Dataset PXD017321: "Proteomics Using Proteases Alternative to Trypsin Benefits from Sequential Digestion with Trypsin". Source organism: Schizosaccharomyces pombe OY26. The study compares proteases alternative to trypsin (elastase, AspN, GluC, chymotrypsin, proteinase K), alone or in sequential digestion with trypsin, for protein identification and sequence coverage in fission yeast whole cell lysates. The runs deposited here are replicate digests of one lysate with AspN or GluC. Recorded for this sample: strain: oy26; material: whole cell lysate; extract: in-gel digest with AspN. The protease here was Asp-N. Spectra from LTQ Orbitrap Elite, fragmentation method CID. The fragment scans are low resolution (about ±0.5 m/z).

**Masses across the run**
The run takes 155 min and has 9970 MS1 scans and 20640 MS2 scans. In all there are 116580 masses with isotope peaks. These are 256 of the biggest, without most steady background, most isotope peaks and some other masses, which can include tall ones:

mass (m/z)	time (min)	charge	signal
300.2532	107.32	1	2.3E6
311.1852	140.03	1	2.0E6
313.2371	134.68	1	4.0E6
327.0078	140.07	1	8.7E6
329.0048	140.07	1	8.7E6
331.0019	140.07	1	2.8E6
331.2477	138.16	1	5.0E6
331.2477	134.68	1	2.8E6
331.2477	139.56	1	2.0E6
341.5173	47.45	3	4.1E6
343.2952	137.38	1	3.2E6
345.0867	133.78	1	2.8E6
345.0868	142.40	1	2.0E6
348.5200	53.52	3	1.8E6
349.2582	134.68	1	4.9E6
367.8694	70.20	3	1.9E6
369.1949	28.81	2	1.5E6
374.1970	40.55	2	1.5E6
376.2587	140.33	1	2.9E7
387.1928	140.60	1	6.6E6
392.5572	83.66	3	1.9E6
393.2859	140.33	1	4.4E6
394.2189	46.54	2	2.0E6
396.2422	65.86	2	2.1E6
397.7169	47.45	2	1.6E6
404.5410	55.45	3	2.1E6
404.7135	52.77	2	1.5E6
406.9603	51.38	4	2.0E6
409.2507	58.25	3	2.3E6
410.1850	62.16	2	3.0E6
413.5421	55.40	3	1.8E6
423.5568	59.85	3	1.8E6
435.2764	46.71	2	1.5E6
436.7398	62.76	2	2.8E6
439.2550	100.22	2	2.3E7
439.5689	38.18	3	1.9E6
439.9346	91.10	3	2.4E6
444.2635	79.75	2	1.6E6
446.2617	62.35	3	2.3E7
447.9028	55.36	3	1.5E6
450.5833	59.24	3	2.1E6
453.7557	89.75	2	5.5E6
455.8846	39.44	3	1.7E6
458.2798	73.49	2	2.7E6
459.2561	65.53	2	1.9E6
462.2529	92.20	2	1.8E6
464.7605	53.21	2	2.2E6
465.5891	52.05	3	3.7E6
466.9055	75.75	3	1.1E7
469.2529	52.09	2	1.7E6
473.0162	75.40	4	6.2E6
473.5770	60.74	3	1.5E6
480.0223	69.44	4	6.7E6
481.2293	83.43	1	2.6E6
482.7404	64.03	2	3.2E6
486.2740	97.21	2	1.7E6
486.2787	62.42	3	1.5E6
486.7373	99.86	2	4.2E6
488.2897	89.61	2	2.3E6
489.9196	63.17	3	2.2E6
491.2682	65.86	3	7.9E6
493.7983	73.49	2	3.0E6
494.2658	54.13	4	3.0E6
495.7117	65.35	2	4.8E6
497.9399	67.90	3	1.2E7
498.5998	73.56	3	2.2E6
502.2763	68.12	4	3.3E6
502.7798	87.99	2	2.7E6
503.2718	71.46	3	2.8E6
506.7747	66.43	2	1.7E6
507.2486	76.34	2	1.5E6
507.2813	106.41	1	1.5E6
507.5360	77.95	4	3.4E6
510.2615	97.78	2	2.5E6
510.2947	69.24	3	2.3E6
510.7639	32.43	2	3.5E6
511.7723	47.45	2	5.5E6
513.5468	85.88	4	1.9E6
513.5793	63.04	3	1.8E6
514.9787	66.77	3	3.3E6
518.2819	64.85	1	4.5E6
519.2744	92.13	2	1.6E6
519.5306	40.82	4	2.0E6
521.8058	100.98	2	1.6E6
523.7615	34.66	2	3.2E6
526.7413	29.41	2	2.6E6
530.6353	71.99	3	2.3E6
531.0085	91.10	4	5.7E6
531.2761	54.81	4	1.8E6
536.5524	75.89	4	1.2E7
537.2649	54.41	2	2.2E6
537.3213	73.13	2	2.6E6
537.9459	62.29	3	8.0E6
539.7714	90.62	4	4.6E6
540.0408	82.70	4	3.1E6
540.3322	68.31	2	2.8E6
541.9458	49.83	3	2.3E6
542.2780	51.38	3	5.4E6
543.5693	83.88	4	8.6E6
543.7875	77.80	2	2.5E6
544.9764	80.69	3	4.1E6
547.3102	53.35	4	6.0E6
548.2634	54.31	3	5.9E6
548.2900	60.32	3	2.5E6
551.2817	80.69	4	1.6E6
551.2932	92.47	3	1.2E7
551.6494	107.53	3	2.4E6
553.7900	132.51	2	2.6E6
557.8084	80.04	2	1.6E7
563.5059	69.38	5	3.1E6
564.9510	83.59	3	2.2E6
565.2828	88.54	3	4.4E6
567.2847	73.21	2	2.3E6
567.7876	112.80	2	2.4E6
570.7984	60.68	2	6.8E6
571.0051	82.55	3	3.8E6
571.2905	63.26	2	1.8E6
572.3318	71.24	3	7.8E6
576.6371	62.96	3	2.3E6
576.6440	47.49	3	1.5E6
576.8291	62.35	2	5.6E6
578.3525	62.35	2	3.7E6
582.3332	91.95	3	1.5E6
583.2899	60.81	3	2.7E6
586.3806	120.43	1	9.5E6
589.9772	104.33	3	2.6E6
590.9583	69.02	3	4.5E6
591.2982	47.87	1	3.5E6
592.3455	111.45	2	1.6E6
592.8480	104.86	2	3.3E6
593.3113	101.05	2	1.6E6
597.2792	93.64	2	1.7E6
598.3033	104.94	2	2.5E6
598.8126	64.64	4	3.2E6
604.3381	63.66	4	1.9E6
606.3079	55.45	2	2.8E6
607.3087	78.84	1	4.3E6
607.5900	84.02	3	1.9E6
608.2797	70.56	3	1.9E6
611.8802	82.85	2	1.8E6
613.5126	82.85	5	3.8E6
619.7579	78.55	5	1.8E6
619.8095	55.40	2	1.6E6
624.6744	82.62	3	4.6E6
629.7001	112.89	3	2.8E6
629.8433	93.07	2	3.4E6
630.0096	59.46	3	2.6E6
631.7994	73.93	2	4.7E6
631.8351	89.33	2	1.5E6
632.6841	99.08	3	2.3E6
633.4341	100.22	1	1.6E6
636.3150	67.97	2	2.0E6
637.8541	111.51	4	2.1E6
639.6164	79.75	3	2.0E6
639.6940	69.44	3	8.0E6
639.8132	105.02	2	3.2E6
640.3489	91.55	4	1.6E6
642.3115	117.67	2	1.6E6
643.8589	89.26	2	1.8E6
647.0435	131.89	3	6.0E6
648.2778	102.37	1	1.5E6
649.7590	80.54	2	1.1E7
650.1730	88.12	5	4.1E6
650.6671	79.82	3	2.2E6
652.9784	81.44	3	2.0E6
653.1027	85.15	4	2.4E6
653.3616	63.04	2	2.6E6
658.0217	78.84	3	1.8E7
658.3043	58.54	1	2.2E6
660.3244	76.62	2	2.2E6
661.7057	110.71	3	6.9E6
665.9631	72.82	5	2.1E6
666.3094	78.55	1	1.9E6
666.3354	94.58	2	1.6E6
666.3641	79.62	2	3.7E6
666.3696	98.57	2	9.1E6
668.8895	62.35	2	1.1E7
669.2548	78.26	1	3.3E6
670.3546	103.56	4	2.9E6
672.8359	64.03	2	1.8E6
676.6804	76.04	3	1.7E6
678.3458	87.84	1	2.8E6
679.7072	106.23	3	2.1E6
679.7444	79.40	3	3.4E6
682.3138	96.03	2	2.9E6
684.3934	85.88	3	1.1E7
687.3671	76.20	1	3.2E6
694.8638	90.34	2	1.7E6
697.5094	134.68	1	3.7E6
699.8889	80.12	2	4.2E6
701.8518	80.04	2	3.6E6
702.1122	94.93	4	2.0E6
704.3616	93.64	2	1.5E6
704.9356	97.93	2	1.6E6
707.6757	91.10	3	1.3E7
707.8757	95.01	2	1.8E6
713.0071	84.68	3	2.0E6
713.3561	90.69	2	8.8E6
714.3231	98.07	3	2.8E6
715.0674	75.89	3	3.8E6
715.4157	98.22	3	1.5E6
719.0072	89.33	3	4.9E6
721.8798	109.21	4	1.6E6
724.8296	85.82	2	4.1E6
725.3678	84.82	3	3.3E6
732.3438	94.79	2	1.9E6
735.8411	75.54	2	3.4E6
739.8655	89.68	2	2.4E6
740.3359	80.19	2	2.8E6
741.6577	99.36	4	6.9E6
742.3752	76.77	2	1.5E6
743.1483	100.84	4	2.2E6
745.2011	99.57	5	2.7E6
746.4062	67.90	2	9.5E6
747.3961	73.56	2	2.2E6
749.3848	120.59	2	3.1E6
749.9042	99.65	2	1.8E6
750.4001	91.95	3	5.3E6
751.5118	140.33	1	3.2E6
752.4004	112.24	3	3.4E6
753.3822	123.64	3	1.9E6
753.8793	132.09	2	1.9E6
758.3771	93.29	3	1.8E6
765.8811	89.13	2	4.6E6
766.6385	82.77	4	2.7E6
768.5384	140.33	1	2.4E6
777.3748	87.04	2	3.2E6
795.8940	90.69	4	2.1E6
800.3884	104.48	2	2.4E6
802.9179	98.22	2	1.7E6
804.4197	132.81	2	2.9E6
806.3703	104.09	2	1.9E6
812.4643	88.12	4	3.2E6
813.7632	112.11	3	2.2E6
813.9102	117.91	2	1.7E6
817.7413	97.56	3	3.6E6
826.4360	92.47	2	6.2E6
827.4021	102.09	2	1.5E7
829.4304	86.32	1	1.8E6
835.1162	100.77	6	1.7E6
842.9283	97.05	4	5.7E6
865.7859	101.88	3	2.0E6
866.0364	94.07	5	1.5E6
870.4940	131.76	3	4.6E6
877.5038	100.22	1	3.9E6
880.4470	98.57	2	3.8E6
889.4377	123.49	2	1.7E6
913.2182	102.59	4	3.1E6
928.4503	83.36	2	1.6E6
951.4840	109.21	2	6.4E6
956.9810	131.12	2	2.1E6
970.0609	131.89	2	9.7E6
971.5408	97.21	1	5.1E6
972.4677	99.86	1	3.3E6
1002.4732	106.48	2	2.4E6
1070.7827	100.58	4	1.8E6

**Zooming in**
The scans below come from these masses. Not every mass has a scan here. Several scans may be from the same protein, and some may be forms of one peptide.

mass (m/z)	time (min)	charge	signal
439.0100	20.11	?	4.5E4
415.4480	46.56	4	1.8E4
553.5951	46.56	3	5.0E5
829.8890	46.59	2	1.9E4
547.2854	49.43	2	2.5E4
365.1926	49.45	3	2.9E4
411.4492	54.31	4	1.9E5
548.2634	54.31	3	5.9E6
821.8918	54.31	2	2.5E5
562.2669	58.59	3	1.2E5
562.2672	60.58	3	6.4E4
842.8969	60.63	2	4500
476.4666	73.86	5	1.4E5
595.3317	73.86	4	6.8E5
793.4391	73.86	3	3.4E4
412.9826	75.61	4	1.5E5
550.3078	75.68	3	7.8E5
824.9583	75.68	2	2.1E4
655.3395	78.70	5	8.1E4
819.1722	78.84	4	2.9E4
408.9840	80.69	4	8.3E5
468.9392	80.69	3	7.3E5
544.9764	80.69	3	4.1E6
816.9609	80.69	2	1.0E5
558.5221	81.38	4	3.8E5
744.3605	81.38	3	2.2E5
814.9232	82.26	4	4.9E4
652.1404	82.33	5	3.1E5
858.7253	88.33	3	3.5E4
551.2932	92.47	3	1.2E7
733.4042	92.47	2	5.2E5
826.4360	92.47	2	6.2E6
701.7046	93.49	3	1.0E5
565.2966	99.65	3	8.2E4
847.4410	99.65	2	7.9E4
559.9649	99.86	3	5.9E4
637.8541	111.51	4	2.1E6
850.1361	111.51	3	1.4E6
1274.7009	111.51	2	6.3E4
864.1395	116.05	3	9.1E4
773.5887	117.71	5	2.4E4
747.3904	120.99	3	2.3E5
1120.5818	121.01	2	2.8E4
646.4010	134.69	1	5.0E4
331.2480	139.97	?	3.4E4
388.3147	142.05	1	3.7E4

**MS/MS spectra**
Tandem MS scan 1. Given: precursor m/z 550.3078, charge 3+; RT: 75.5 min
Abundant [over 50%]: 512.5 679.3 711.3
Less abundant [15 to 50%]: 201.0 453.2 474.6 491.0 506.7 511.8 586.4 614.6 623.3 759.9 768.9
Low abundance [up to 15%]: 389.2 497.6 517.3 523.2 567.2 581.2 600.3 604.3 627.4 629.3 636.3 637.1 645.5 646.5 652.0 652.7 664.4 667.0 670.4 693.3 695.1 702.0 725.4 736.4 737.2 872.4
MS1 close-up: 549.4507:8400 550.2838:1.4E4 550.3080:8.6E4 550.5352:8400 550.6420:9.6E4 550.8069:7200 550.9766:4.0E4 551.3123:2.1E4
Ion assignments: 201.0 (a2); 389.2 (y3); 474.6 (y12³⁺); 491.0 (y8²⁺); 517.3 (y4); 567.2 (b10²⁺); 581.2 (b5); 664.4 (y5); 695.1 (b12²⁺); 711.3 (y12²⁺); 725.4 (b7); 872.4 (b8)
Suggested sequence: DLPRVSGFLM(ox)KKEL
Posterior probability: 0.99
Source protein: Phosphoglycerate kinase (pgk1, O60101)

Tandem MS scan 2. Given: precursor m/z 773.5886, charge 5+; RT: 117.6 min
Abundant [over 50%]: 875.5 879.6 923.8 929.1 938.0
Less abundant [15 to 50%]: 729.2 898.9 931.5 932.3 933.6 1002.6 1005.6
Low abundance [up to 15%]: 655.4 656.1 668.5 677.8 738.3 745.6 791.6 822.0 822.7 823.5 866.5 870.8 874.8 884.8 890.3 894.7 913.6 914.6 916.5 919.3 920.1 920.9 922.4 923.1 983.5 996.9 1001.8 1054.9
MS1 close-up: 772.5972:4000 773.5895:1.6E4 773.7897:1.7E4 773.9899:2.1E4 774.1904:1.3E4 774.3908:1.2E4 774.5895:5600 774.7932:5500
Ion assignments: 655.4 (y13²⁺); 668.5 (y19³⁺); 822.0 (y16²⁺); 931.5 (b18²⁺)
Suggested sequence: DASAVEAFRKSLTSLGDIFVNDAFGTAHRAHSSMVGV
Posterior probability: 0.60
Other possibilities: something unlisted, probability 0.40
Source protein: Phosphoglycerate kinase (pgk1, O60101), if the peptide is right

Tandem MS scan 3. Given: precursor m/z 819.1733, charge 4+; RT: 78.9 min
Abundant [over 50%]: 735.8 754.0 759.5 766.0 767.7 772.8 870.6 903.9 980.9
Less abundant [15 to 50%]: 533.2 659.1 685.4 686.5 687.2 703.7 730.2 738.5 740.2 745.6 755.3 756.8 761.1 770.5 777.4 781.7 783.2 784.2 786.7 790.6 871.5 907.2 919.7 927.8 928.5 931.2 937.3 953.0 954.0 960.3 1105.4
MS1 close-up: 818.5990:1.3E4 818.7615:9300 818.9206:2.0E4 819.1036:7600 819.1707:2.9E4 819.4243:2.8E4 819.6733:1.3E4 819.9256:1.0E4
Ion assignments: 533.2 (b10²⁺); 685.4 (b13²⁺); 777.4 (y6); 870.6 (b17²⁺ or b25³⁺); 919.7 (b26³⁺); 953.0 (y17²⁺); 1105.4 (y20²⁺)
Suggested sequence: DAFGTAHRAHSSMVGVDLPRVSGFLM(ox)KKEL at M+1
Posterior probability: 0.85
Other possibilities: something unlisted, probability 0.15
Source protein: Phosphoglycerate kinase (pgk1, O60101)

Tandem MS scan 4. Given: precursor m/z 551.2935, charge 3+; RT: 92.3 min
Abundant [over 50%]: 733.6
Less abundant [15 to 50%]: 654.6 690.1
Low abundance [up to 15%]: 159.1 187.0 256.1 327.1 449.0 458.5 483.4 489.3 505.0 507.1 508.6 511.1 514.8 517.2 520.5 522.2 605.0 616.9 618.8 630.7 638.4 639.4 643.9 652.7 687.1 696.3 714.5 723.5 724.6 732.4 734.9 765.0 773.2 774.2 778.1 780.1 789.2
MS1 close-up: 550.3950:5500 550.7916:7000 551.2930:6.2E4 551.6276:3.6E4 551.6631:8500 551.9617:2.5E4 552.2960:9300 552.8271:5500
Ion assignments: 187.0 (b2); 256.1 (b3-H2O); 327.1 (b4-H2O); 483.4 (y14-H2O³⁺); 505.0 (y9²⁺); 605.0 (y11²⁺); 654.6 (y12²⁺); 690.1 (y13²⁺); 724.6 (y14-H2O²⁺); 732.4 (b14²⁺); 733.6 (y14²⁺)
Suggested sequence: DASAVEAFRKSLTSLG
Posterior probability: 0.99
Source protein: Phosphoglycerate kinase (pgk1, O60101)

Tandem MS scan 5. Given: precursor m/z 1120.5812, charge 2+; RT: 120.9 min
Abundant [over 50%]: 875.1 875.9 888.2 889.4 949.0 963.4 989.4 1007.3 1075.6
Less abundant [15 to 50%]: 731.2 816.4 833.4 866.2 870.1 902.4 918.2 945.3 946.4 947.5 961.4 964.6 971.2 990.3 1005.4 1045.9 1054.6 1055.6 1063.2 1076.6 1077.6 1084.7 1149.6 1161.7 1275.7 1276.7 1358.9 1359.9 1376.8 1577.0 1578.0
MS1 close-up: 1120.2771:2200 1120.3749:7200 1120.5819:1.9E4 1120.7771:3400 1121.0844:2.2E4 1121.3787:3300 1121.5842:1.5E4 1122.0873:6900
Ion assignments: 875.1 (b17²⁺); 947.5 (b9); 1063.2 (y20²⁺); 1075.6 (b10); 1076.6 (b10 M+1); 1275.7 (b12); 1276.7 (b12 M+1); 1376.8 (b13); 1577.0 (b15); 1578.0 (b15 M+1)
Suggested sequence: DASAVEAFRKSLTSLGDIFVN
Posterior probability: 0.99
Source protein: Phosphoglycerate kinase (pgk1, O60101)

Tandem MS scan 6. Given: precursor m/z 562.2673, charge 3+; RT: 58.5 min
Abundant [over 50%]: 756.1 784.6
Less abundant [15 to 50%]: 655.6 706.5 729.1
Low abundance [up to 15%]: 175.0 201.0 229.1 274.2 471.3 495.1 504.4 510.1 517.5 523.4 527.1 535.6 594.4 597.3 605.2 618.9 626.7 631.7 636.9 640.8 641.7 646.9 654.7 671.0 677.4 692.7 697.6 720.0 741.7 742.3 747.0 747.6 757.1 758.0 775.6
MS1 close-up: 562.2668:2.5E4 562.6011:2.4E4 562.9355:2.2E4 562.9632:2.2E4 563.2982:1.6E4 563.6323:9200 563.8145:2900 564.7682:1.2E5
Ion assignments: 175.0 (y2); 229.1 (b2); 274.2 (y3); 597.3 (b11²⁺); 605.2 (b6); 626.7 (y12²⁺); 640.8 (b12²⁺); 655.6 (y13²⁺); 697.6 (b13-H2O²⁺); 706.5 (b13²⁺); 729.1 (y14²⁺); 742.3 (b7); 756.1 (b14²⁺); 784.6 (b15²⁺)
Suggested sequence: (ac)-DAFGTAHRAHSSMVGV
Posterior probability: 0.80
Other possibilities: something unlisted, probability 0.20
Source protein: Phosphoglycerate kinase (pgk1, O60101), if the peptide is right

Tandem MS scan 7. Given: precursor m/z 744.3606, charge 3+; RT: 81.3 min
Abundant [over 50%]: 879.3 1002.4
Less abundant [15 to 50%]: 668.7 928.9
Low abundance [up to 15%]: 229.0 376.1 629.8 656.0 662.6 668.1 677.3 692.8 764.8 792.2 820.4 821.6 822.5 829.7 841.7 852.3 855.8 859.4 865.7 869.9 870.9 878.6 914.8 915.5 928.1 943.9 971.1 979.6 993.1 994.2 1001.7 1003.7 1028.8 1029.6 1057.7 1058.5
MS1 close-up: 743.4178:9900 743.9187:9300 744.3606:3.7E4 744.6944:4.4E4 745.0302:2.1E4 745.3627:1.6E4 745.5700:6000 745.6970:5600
Ion assignments: 376.1 (b3); 668.7 (y19³⁺); 764.8 (y15²⁺); 879.3 (y17²⁺); 928.9 (y18²⁺); 993.1 (y19-H2O²⁺); 1002.4 (y19²⁺); 1057.7 (b20²⁺)
Suggested sequence: DIFVNDAFGTAHRAHSSMVGV
Posterior probability: 0.90
Source protein: Phosphoglycerate kinase (pgk1, O60101)

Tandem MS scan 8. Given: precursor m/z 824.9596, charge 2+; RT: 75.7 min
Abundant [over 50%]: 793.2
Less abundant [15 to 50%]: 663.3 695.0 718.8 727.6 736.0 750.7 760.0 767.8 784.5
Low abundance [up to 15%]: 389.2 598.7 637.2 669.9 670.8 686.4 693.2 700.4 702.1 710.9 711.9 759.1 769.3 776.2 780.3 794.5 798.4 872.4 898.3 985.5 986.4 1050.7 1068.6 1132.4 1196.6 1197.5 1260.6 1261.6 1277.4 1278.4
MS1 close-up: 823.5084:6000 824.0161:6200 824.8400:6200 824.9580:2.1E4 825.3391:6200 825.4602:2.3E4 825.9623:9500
Same neutral mass as scan 1, at another charge and at about the same time. Recurring here: scan 1's b8, b12²⁺, y3 and y12²⁺.
Ion assignments: 389.2 (y3); 695.0 (b12²⁺); 710.9 (y12²⁺); 767.8 (y13²⁺); 872.4 (b8); 985.5 (b9); 986.4 (b9 M+1); 1068.6 (y9); 1132.4 (b10); 1260.6 (b11); 1261.6 (b11 M+1)
Suggested sequence: DLPRVSGFLM(ox)KKEL
Posterior probability: 0.99
Source protein: Phosphoglycerate kinase (pgk1, O60101)

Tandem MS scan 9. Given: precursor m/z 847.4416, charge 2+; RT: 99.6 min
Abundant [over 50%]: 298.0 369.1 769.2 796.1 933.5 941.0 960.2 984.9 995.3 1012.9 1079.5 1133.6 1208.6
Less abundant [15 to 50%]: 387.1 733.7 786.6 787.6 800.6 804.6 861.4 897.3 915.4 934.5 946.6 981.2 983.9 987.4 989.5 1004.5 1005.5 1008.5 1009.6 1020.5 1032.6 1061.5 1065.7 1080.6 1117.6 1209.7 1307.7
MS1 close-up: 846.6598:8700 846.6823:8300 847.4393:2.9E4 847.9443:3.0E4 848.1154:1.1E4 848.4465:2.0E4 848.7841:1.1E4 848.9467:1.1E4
Ion assignments: 298.0 (b3-H2O); 369.1 (b4-H2O); 387.1 (b4); 861.4 (y8); 989.5 (b9); 1008.5 (y9); 1009.6 (y9 M+1); 1079.5 (y10); 1080.6 (y10 M+1); 1117.6 (b10); 1208.6 (y11); 1209.7 (y11 M+1); 1307.7 (y12)
Suggested sequence: (ac)-DASAVEAFRKSLTSLG
Posterior probability: 0.90
Source protein: Phosphoglycerate kinase (pgk1, O60101)

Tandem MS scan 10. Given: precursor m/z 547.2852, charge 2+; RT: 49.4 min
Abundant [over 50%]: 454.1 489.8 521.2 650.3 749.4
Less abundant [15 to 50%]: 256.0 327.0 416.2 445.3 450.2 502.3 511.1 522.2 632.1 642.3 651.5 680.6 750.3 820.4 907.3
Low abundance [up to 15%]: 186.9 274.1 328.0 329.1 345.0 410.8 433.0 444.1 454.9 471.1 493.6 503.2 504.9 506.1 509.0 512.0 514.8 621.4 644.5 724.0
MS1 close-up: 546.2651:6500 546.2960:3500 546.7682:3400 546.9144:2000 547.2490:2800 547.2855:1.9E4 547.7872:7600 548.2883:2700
Relative to scan 4, this peptide measures about 558.30 Da lighter. Shared peaks include that scan's b2. Shifted by that mass, divided by the ion's charge: scan 4's y13²⁺ to 410.8 (y7²⁺ here), y14²⁺ to 454.1 (y8²⁺ here).
Ion assignments: 186.9 (b2); 256.0 (b3-H2O); 274.1 (b3); 327.0 (b4-H2O); 345.0 (b4); 410.8 (y7²⁺); 444.1 (b5); 450.2 (y3); 454.1 (y8²⁺); 489.8 (y9²⁺); 521.2 (y4); 522.2 (y4 M+1); 650.3 (y5); 651.5 (y5 M+1); 749.4 (y6); 750.3 (y6 M+1); 820.4 (y7); 907.3 (y8)
Suggested sequence: DASAVEAFRK
Posterior probability: 0.99
Source protein: Phosphoglycerate kinase (pgk1, O60101)

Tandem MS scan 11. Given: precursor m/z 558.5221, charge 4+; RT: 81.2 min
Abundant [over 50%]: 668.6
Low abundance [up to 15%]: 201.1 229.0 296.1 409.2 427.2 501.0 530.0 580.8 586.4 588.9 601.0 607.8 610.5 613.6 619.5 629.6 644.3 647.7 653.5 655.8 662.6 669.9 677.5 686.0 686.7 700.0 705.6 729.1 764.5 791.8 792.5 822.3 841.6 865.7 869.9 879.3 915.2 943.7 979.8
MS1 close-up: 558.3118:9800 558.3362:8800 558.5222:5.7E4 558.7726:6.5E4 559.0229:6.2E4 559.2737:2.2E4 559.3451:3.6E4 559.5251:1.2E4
Ion assignments: 201.1 (a2); 229.0 (b2); 619.5 (y18³⁺); 653.5 (b18³⁺); 668.6 (y19³⁺); 705.6 (b20³⁺); 729.1 (y14²⁺); 879.3 (y17²⁺); 943.7 (y9)
Suggested sequence: DIFVNDAFGTAHRAHSSMVGV
Posterior probability: 0.99
Source protein: Phosphoglycerate kinase (pgk1, O60101)

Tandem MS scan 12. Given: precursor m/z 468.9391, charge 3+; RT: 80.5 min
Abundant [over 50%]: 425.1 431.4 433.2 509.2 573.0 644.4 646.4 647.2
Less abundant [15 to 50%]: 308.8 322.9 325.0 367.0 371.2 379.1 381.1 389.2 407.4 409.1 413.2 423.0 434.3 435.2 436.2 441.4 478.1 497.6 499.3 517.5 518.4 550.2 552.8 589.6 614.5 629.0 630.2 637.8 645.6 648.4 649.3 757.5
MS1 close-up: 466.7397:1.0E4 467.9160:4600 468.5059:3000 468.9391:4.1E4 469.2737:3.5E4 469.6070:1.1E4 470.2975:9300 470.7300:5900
Against scan 1, the neutral mass is about 244.11 Da lighter. The peaks in common include scan 1's y3 and y4. Moved by the same mass, divided by the ion's charge: scan 1's b12²⁺ to 573.0 (b10²⁺ here).
Ion assignments: 322.9 (b6²⁺ or y8³⁺); 371.2 (y3-H2O); 379.1 (b7²⁺); 381.1 (y6²⁺); 389.2 (y3); 499.3 (y4-H2O); 509.2 (b9²⁺); 517.5 (y4); 573.0 (b10²⁺); 637.8 (b11²⁺); 644.4 (b6); 645.6 (b6 M+1); 757.5 (b7)
Suggested sequence: PRVSGFLMKKEL
Posterior probability: 0.99
Source protein: Phosphoglycerate kinase (pgk1, O60101)

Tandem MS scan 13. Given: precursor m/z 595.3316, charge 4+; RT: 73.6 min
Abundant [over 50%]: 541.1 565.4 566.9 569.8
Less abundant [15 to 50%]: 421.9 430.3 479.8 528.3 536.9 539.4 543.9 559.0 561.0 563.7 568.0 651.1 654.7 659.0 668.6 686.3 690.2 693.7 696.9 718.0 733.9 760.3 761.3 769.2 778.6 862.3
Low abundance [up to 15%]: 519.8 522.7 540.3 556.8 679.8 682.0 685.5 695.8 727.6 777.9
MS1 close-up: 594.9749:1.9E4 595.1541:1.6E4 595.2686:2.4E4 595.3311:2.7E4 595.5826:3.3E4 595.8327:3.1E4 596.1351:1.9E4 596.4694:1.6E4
Against scan 4, this peptide measures about 726.44 Da heavier. Recurring here: scan 4's y12²⁺, y13²⁺ and y14²⁺.
Ion assignments: 421.9 (b8²⁺); 528.3 (b5); 654.7 (y12²⁺); 690.2 (y13²⁺); 693.7 (y20³⁺); 727.6 (b7); 733.9 (y14²⁺); 769.2 (y15²⁺); 862.3 (y17²⁺)
Suggested sequence: DGKKVKADASAVEAFRKSLTSLG
Posterior probability: 0.99
Source protein: Phosphoglycerate kinase (pgk1, O60101)

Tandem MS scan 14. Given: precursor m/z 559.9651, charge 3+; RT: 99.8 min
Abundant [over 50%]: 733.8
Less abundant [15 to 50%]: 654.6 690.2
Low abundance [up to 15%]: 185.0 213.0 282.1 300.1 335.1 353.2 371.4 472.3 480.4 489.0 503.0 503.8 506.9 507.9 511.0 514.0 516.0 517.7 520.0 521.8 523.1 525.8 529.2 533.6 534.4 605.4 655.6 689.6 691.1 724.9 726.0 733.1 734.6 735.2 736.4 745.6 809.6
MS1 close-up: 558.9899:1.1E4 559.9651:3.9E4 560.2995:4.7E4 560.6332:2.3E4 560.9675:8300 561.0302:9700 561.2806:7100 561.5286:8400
Ion assignments: 185.0 (a2); 213.0 (b2); 300.1 (b3); 654.6 (y12²⁺); 690.2 (y13²⁺); 733.8 (y14²⁺)
Suggested sequence: (+26)-DASAVEAFRKSLTSLG
Posterior probability: 0.40
Other possibilities: something unlisted, probability 0.60
Source protein: Phosphoglycerate kinase (pgk1, O60101), if the peptide is right

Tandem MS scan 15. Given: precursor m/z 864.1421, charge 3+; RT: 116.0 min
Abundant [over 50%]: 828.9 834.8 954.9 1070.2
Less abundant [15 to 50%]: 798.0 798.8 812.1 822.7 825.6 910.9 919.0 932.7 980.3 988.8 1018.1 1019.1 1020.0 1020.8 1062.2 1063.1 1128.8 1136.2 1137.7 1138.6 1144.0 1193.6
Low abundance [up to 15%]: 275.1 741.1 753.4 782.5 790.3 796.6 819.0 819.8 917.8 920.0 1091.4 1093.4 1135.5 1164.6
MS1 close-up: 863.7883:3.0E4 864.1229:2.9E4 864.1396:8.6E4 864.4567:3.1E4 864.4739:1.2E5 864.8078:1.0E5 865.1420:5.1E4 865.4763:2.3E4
Ion assignments: 741.1 (y15²⁺); 782.5 (y9-NH3); 798.0 (y16²⁺); 812.1 (y23³⁺); 834.8 (b23³⁺); 919.0 (y18²⁺); 954.9 (y19²⁺); 988.8 (b17²⁺); 1019.1 (y20²⁺); 1062.2 (y21²⁺); 1093.4 (b9-NH3 or b20-H2O²⁺); 1128.8 (b21-H2O²⁺); 1135.5 (y22²⁺); 1137.7 (b21²⁺)
Suggested sequence: (ac)-DYFSKALENPARPFLAILGGAKVA
Posterior probability: 0.35
Other possibilities: something unlisted, probability 0.65
Source protein: Phosphoglycerate kinase (pgk1, O60101), if the peptide is right

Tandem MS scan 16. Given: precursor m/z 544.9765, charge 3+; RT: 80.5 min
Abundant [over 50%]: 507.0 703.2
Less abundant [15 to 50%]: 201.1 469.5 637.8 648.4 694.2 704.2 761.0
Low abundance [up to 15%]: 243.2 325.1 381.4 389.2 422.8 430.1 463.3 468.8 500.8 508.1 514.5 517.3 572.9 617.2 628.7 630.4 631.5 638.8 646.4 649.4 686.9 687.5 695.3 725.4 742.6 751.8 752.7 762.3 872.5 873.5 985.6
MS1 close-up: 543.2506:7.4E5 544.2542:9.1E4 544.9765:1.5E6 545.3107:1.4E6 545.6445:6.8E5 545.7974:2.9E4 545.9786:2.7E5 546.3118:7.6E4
Compared with scan 1, the neutral mass is about 15.99 Da lighter. The peaks in common include scan 1's b7, b8, y3 and y4. Shifted by that mass, divided by the ion's charge: scan 1's b12²⁺ to 686.9, y5 to 648.4, y12²⁺ to 703.2.
Ion assignments: 201.1 (a2); 243.2 (y2-H2O); 389.2 (y3); 507.0 (y13³⁺); 517.3 (y4); 630.4 (y5-H2O); 631.5 (y5-H2O M+1); 648.4 (y5); 649.4 (y5 M+1); 686.9 (b12²⁺); 703.2 (y12²⁺); 725.4 (b7); 751.8 (b13²⁺); 872.5 (b8); 873.5 (b8 M+1); 985.6 (b9)
Suggested sequence: DLPRVSGFLMKKEL
Posterior probability: 0.99
Source protein: Phosphoglycerate kinase (pgk1, O60101)

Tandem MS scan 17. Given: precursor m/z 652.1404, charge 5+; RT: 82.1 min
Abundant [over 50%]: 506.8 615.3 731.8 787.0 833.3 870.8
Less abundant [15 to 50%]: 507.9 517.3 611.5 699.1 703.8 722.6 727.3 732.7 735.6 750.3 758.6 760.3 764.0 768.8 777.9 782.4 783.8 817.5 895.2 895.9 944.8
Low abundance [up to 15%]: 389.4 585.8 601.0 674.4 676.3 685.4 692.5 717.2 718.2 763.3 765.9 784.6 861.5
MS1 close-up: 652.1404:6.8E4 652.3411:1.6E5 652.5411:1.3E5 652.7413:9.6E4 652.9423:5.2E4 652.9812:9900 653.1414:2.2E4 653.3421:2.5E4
Ion assignments: 389.4 (y3); 517.3 (y4); 685.4 (b13²⁺); 731.8 (y20³⁺); 763.3 (b15²⁺); 861.5 (b17-H2O²⁺); 870.8 (b17²⁺ or b25³⁺); 895.2 (y16²⁺); 944.8 (y17²⁺)
Suggested sequence: DAFGTAHRAHSSMVGVDLPRVSGFLMKKEL
Posterior probability: 0.90
Source protein: Phosphoglycerate kinase (pgk1, O60101)

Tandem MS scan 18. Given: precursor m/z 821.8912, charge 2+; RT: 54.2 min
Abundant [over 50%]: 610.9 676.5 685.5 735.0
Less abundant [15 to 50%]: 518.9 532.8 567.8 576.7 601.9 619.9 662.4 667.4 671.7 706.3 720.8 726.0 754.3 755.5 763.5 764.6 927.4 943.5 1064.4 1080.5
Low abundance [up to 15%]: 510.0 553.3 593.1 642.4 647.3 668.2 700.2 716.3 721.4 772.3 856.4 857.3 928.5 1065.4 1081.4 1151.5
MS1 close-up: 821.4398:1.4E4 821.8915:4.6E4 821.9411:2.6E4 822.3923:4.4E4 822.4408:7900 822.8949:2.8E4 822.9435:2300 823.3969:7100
Ion assignments: 619.9 (b12²⁺); 685.5 (b13²⁺); 700.2 (b7); 716.3 (y7); 735.0 (b14²⁺); 763.5 (b15²⁺); 856.4 (b8); 857.3 (b8 M+1); 927.4 (b9); 928.5 (b9 M+1); 943.5 (y9); 1064.4 (b10); 1065.4 (b10 M+1); 1080.5 (y10); 1081.4 (y10 M+1); 1151.5 (y11 or b11)
Suggested sequence: DAFGTAHRAHSSMVGV
Posterior probability: 0.99
Source protein: Phosphoglycerate kinase (pgk1, O60101)

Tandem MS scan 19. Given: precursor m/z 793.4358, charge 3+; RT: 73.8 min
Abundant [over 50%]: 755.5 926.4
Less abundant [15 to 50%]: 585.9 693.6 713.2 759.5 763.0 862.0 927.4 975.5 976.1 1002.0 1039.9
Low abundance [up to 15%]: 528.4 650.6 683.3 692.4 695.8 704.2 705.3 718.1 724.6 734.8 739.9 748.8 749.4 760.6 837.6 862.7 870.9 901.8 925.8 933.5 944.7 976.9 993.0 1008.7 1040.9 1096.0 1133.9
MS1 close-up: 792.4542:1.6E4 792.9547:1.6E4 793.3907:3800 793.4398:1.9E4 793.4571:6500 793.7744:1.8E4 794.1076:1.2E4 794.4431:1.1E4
Same neutral mass as scan 13, at another charge and at about the same time. Shared peaks include that scan's b5, y17²⁺ and y20³⁺.
Ion assignments: 528.4 (b5); 585.9 (b12²⁺); 650.6 (b13²⁺); 693.6 (y20³⁺); 705.3 (y7); 755.5 (y22³⁺); 759.5 (b15²⁺); 837.6 (b16²⁺); 862.0 (y17²⁺); 901.8 (b17²⁺); 926.4 (y18²⁺); 975.5 (y19²⁺); 1002.0 (b19²⁺); 1008.7 (y9); 1039.9 (y20²⁺)
Suggested sequence: DGKKVKADASAVEAFRKSLTSLG
Posterior probability: 0.99
Source protein: Phosphoglycerate kinase (pgk1, O60101)

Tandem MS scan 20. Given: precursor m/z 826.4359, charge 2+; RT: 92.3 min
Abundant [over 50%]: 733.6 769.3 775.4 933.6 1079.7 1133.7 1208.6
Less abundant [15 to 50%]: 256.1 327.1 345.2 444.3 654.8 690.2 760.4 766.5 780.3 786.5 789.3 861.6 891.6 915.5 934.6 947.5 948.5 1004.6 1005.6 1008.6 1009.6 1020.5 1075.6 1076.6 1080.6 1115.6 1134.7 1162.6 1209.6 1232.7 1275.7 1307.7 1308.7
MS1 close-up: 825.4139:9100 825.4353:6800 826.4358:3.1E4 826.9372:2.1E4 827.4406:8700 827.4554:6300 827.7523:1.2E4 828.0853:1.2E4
Same neutral mass as scan 4, at another charge and at about the same time. Shared peaks include scan 4's y12²⁺, y13²⁺ and y14²⁺.
Ion assignments: 256.1 (b3-H2O); 327.1 (b4-H2O); 345.2 (b4); 444.3 (b5); 654.8 (y12²⁺); 690.2 (y13²⁺); 733.6 (y14²⁺); 769.3 (y15²⁺); 861.6 (y8); 947.5 (b9); 948.5 (b9 M+1); 1008.6 (y9); 1009.6 (y9 M+1); 1075.6 (b10); 1076.6 (b10 M+1); 1079.7 (y10); 1080.6 (y10 M+1); 1162.6 (b11); 1208.6 (y11); 1209.6 (y11 M+1); 1275.7 (b12); 1307.7 (y12); 1308.7 (y12 M+1)
Suggested sequence: DASAVEAFRKSLTSLG
Posterior probability: 0.99
Source protein: Phosphoglycerate kinase (pgk1, O60101)

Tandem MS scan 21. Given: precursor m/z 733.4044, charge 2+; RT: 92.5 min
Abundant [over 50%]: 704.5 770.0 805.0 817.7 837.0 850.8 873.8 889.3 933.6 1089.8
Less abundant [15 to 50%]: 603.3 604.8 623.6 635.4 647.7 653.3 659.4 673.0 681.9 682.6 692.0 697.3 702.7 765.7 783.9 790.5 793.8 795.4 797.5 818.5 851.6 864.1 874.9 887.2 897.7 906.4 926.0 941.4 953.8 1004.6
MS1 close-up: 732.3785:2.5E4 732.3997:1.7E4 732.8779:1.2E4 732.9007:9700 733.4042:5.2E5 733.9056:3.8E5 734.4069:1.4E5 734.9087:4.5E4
Ion assignments: -
Suggested sequence: unidentified

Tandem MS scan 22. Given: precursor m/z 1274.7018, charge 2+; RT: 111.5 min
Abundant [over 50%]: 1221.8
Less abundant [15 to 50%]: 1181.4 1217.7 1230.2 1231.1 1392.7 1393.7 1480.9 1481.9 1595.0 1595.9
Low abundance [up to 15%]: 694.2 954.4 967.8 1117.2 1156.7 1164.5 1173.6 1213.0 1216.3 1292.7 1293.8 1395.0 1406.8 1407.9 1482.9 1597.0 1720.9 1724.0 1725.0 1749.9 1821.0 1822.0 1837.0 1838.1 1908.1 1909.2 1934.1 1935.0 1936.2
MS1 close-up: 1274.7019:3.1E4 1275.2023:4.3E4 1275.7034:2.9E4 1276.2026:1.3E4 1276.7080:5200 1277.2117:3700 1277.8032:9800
Ion assignments: 954.4 (b8); 967.8 (b17²⁺); 1156.7 (y12); 1217.7 (y23²⁺); 1230.2 (b23²⁺); 1392.7 (b12); 1393.7 (b12 M+1); 1480.9 (y15); 1481.9 (y15 M+1); 1595.0 (y16); 1595.9 (y16 M+1); 1724.0 (y17); 1749.9 (b15); 1821.0 (b16); 1822.0 (b16 M+1); 1837.0 (y18); 1838.1 (y18 M+1); 1908.1 (y19); 1909.2 (y19 M+1); 1934.1 (b17); 1935.0 (b17 M+1)
Suggested sequence: DYFSKALENPARPFLAILGGAKVA
Posterior probability: 0.90
Source protein: Phosphoglycerate kinase (pgk1, O60101)

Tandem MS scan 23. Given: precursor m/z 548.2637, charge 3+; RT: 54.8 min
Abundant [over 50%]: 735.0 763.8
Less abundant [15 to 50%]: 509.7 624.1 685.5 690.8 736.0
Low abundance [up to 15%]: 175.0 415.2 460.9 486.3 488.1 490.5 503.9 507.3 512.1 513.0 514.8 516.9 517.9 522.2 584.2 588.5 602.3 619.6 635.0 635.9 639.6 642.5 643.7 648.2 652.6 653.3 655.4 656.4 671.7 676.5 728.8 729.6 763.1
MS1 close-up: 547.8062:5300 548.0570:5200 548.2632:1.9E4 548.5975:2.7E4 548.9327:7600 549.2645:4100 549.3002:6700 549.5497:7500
Same neutral mass as scan 18, at another charge. Recurring here: that scan's b13²⁺, b14²⁺ and b15²⁺.
Ion assignments: 175.0 (y2); 655.4 (y13²⁺); 685.5 (b13²⁺); 728.8 (y14²⁺); 735.0 (b14²⁺); 763.8 (b15²⁺)
Suggested sequence: DAFGTAHRAHSSMVGV
Posterior probability: 0.90
Source protein: Phosphoglycerate kinase (pgk1, O60101)

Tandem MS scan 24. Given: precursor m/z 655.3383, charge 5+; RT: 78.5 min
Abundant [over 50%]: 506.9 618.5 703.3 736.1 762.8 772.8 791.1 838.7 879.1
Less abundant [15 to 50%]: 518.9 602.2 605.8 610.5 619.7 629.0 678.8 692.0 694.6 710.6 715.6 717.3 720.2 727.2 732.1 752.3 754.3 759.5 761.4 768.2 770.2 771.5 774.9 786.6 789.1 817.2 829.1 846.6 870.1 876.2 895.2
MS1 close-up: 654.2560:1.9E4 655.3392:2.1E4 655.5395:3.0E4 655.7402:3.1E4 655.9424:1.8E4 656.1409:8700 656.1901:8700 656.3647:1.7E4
Ion assignments: 761.4 (y6); 817.2 (y14²⁺); 895.2 (y16²⁺)
Suggested sequence: DAFGTAHRAHSSM(ox)VGVDLPRVSGFLMKKEL
Posterior probability: 0.90
Source protein: Phosphoglycerate kinase (pgk1, O60101)

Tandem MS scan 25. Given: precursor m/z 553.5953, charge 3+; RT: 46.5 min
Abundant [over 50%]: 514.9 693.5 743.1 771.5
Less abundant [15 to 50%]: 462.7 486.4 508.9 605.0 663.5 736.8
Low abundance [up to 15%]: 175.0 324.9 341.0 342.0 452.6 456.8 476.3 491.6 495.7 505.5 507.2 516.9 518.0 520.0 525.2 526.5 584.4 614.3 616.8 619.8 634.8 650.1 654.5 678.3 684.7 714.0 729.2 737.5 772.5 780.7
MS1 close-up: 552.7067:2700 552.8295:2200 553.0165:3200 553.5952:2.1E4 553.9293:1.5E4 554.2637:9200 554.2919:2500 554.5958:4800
Against scan 23, this peptide measures about 15.99 Da heavier. Recurring here: scan 23's y2. Moved by the same mass, divided by the ion's charge: scan 23's b13²⁺ to 693.5, b14²⁺ to 743.1, b15²⁺ to 771.5, y13²⁺ to 663.5, y14²⁺ to 736.8.
Ion assignments: 175.0 (y2); 462.7 (b13³⁺); 495.7 (b14³⁺); 514.9 (b15³⁺); 584.4 (y11²⁺); 619.8 (b12²⁺); 634.8 (y12²⁺); 663.5 (y13²⁺); 684.7 (b13-H2O²⁺ or b13-NH3²⁺); 693.5 (b13²⁺); 736.8 (y14²⁺); 743.1 (b14²⁺); 771.5 (b15²⁺)
Suggested sequence: DAFGTAHRAHSSM(ox)VGV
Posterior probability: 0.99
Source protein: Phosphoglycerate kinase (pgk1, O60101)

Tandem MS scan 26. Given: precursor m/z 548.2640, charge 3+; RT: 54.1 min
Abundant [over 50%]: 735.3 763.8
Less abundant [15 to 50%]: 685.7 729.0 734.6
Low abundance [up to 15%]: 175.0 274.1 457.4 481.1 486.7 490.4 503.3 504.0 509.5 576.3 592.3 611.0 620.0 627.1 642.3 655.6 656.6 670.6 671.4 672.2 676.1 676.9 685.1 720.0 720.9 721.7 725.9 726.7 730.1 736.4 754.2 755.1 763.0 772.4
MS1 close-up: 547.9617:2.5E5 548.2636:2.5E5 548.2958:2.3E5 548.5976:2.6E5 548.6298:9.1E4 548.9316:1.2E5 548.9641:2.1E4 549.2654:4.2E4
Same precursor as scan 23. Shared peaks include scan 23's b13²⁺, b14²⁺, b15²⁺, y2, y13²⁺ and y14²⁺.
Ion assignments: 175.0 (y2); 509.5 (b15³⁺); 620.0 (b12²⁺); 655.6 (y13²⁺); 685.7 (b13²⁺); 720.0 (y14-H2O²⁺); 725.9 (b14-H2O²⁺); 729.0 (y14²⁺); 735.3 (b14²⁺); 763.8 (b15²⁺)
Suggested sequence: DAFGTAHRAHSSMVGV
Posterior probability: 0.99
Source protein: Phosphoglycerate kinase (pgk1, O60101)

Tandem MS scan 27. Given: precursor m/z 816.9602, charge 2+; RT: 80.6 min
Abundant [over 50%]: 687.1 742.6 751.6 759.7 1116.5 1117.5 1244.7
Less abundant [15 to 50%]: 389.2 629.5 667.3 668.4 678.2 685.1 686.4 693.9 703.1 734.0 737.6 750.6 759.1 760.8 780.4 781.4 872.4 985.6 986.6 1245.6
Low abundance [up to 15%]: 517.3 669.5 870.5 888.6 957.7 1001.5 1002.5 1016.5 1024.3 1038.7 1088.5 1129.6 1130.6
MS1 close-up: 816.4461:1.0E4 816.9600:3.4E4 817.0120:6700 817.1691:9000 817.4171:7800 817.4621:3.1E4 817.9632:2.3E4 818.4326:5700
The same neutral mass as scan 16, at another charge and at about the same time. The peaks in common include that scan's b8, b9, b12²⁺, b13²⁺, y3, y4 and y12²⁺.
Ion assignments: 389.2 (y3); 517.3 (y4); 668.4 (b6); 669.5 (b6 M+1); 687.1 (b12²⁺); 703.1 (y12²⁺); 750.6 (y13-H2O²⁺); 751.6 (b13²⁺); 759.7 (y13²⁺); 872.4 (b8); 985.6 (b9); 986.6 (b9 M+1); 1088.5 (a10); 1116.5 (b10); 1117.5 (b10 M+1); 1244.7 (b11); 1245.6 (b11 M+1)
Suggested sequence: DLPRVSGFLMKKEL
Posterior probability: 0.99
Source protein: Phosphoglycerate kinase (pgk1, O60101)

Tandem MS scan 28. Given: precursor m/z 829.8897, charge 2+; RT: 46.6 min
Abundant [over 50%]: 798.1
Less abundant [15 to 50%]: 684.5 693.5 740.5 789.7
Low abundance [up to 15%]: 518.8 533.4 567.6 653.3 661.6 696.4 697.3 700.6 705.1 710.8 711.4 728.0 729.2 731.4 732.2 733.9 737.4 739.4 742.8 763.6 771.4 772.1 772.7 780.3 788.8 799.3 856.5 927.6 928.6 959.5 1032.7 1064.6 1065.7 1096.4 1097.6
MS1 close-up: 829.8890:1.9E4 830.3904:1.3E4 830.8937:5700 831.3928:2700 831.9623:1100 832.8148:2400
Against scan 18, this peptide measures about 16.00 Da heavier. Shared peaks include that scan's b8, b9 and b10. Moved by the same mass, divided by the ion's charge: scan 18's b13²⁺ to 693.5, b14²⁺ to 742.8, y7 to 732.2, y9 to 959.5, y10 to 1096.4.
Ion assignments: 693.5 (b13²⁺); 732.2 (y7); 742.8 (b14²⁺); 772.7 (y15²⁺); 856.5 (b8); 927.6 (b9); 928.6 (b9 M+1); 959.5 (y9); 1064.6 (b10); 1065.7 (b10 M+1); 1096.4 (y10)
Suggested sequence: DAFGTAHRAHSSM(ox)VGV
Posterior probability: 0.99
Source protein: Phosphoglycerate kinase (pgk1, O60101)

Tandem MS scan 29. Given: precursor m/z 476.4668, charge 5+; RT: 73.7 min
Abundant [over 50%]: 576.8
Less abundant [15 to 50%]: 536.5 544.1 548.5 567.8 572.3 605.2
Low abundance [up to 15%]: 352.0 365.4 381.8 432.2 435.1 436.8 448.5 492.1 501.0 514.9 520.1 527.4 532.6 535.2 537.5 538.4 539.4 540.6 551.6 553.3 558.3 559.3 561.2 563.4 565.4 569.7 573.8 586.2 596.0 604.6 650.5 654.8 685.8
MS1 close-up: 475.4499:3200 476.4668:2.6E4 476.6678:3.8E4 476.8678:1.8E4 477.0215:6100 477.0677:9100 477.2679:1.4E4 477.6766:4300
Ion assignments: 436.8 (y12³⁺); 536.5 (b11²⁺); 540.6 (y10²⁺); 559.3 (y6-H2O); 576.8 (b12-H2O²⁺); 586.2 (b12²⁺); 605.2 (y11²⁺); 654.8 (y12²⁺)
Suggested sequence: DGKKVKADASAVEAFRKSLTSLG
Posterior probability: 0.90
Source protein: Phosphoglycerate kinase (pgk1, O60101)

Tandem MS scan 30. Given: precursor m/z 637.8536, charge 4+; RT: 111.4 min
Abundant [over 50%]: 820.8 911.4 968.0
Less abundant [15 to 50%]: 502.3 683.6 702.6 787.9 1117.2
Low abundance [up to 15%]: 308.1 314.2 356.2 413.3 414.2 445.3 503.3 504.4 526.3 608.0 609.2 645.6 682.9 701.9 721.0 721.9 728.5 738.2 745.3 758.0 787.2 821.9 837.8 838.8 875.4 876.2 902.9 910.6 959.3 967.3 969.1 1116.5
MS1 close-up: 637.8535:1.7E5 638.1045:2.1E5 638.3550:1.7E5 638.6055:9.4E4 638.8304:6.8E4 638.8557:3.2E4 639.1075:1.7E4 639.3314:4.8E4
Ion assignments: 413.3 (b7²⁺); 445.3 (y5); 502.3 (y6); 503.3 (y6 M+1); 608.0 (b16³⁺); 645.6 (b17³⁺); 787.9 (b22³⁺); 820.8 (b23³⁺); 875.4 (b15²⁺); 911.4 (b16²⁺); 968.0 (b17²⁺); 1116.5 (b21²⁺)
Suggested sequence: DYFSKALENPARPFLAILGGAKVA
Posterior probability: 0.99
Source protein: Phosphoglycerate kinase (pgk1, O60101)

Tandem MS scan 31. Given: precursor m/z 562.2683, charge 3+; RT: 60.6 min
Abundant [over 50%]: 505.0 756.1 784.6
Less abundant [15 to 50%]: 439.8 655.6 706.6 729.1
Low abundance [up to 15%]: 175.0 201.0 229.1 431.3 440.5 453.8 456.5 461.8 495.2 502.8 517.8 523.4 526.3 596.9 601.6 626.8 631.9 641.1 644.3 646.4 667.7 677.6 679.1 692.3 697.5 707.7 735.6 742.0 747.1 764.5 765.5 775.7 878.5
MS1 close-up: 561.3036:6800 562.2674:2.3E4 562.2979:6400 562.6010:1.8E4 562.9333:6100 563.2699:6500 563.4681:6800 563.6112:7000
Compared with scan 26, the neutral mass is about 42.01 Da heavier. Recurring here: that scan's y2, y13²⁺ and y14²⁺. Shifted by that mass, divided by the ion's charge: that scan's b13²⁺ to 706.6, b14²⁺ to 756.1, b15²⁺ to 784.6, b15³⁺ to 523.4.
Ion assignments: 175.0 (y2); 201.0 (a2); 229.1 (b2); 523.4 (b15³⁺); 626.8 (y12²⁺); 655.6 (y13²⁺); 697.5 (b13-H2O²⁺); 706.6 (b13²⁺); 729.1 (y14²⁺); 747.1 (b14-H2O²⁺); 756.1 (b14²⁺); 764.5 (y15²⁺); 784.6 (b15²⁺)
Suggested sequence: (ac)-DAFGTAHRAHSSMVGV
Posterior probability: 0.85
Other possibilities: something unlisted, probability 0.15
Source protein: Phosphoglycerate kinase (pgk1, O60101)

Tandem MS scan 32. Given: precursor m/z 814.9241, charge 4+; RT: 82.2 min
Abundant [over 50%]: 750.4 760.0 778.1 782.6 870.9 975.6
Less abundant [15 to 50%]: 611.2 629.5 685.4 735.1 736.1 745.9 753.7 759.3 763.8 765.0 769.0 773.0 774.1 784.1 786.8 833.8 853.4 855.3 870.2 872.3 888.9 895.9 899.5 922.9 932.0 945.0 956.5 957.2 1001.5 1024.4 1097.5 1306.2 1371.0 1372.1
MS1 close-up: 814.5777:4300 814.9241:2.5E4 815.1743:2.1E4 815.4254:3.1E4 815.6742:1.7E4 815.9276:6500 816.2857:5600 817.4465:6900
Same neutral mass as scan 17, at another charge and at about the same time. Recurring here: scan 17's b13²⁺, b15²⁺ and y17²⁺.
Ion assignments: 685.4 (b13²⁺); 735.1 (b14²⁺); 736.1 (b21³⁺); 763.8 (b15²⁺); 784.1 (b23³⁺); 853.4 (y23³⁺); 870.2 (b17²⁺); 922.9 (y25³⁺); 945.0 (y17²⁺); 956.5 (y26³⁺); 975.6 (b19²⁺); 1024.4 (y28³⁺); 1097.5 (y20²⁺); 1371.0 (b26²⁺)
Suggested sequence: DAFGTAHRAHSSMVGVDLPRVSGFLMKKEL
Posterior probability: 0.90
Source protein: Phosphoglycerate kinase (pgk1, O60101)

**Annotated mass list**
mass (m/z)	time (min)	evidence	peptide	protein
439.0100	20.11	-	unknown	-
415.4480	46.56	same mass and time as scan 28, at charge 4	DAFGTAHRAHSSM(ox)VGV	pgk1
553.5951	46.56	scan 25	DAFGTAHRAHSSM(ox)VGV	pgk1
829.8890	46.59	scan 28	DAFGTAHRAHSSM(ox)VGV	pgk1
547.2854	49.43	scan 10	DASAVEAFRK	pgk1
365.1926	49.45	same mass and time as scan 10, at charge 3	DASAVEAFRK	pgk1
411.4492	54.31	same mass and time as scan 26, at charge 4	DAFGTAHRAHSSMVGV	pgk1
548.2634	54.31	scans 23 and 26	DAFGTAHRAHSSMVGV	pgk1
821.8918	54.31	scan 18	DAFGTAHRAHSSMVGV	pgk1
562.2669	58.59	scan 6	(ac)-DAFGTAHRAHSSMVGV (uncertain)	pgk1, if the peptide is right
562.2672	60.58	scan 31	(ac)-DAFGTAHRAHSSMVGV	pgk1
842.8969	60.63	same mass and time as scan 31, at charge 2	(ac)-DAFGTAHRAHSSMVGV	pgk1
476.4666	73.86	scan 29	DGKKVKADASAVEAFRKSLTSLG	pgk1
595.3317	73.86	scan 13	DGKKVKADASAVEAFRKSLTSLG	pgk1
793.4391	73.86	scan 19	DGKKVKADASAVEAFRKSLTSLG	pgk1
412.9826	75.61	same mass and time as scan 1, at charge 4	DLPRVSGFLM(ox)KKEL	pgk1
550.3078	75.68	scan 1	DLPRVSGFLM(ox)KKEL	pgk1
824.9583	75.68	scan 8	DLPRVSGFLM(ox)KKEL	pgk1
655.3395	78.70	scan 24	DAFGTAHRAHSSM(ox)VGVDLPRVSGFLMKKEL	pgk1
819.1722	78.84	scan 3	DAFGTAHRAHSSMVGVDLPRVSGFLM(ox)KKEL at M+1	pgk1
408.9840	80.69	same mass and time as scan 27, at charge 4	DLPRVSGFLMKKEL	pgk1
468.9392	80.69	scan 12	PRVSGFLMKKEL	pgk1
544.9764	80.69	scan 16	DLPRVSGFLMKKEL	pgk1
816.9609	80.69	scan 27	DLPRVSGFLMKKEL	pgk1
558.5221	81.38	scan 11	DIFVNDAFGTAHRAHSSMVGV	pgk1
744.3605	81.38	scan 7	DIFVNDAFGTAHRAHSSMVGV	pgk1
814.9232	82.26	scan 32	DAFGTAHRAHSSMVGVDLPRVSGFLMKKEL	pgk1
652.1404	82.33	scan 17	DAFGTAHRAHSSMVGVDLPRVSGFLMKKEL	pgk1
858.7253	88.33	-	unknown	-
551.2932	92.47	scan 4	DASAVEAFRKSLTSLG	pgk1
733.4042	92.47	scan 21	unknown	-
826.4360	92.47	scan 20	DASAVEAFRKSLTSLG	pgk1
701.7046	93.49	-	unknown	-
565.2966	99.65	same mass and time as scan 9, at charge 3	(ac)-DASAVEAFRKSLTSLG	pgk1
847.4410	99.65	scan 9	(ac)-DASAVEAFRKSLTSLG	pgk1
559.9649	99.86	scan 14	(+26)-DASAVEAFRKSLTSLG (only a guess)	pgk1, if the peptide is right
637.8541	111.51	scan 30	DYFSKALENPARPFLAILGGAKVA	pgk1
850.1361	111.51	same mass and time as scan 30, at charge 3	DYFSKALENPARPFLAILGGAKVA	pgk1
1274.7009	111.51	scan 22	DYFSKALENPARPFLAILGGAKVA	pgk1
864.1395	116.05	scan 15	(ac)-DYFSKALENPARPFLAILGGAKVA (only a guess)	pgk1, if the peptide is right
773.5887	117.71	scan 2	DASAVEAFRKSLTSLGDIFVNDAFGTAHRAHSSMVGV (uncertain)	pgk1, if the peptide is right
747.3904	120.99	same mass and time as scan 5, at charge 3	DASAVEAFRKSLTSLGDIFVN	pgk1
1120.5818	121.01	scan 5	DASAVEAFRKSLTSLGDIFVN	pgk1
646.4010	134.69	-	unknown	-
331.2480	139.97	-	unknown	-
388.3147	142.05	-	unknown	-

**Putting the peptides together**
- Scans 1, 3, 4, 5, 7, 8, 9, 10, 11, 12, 13, 16, 17, 18, 19, 20, 22, 23, 24, 25, 26, 27, 28, 29, 30, 31 and 32: 10 peptides of Phosphoglycerate kinase (pgk1, O60101). These scans cover residues 134-215 of its 414 residues. Scans 2, 6, 14 and 15 may belong here too.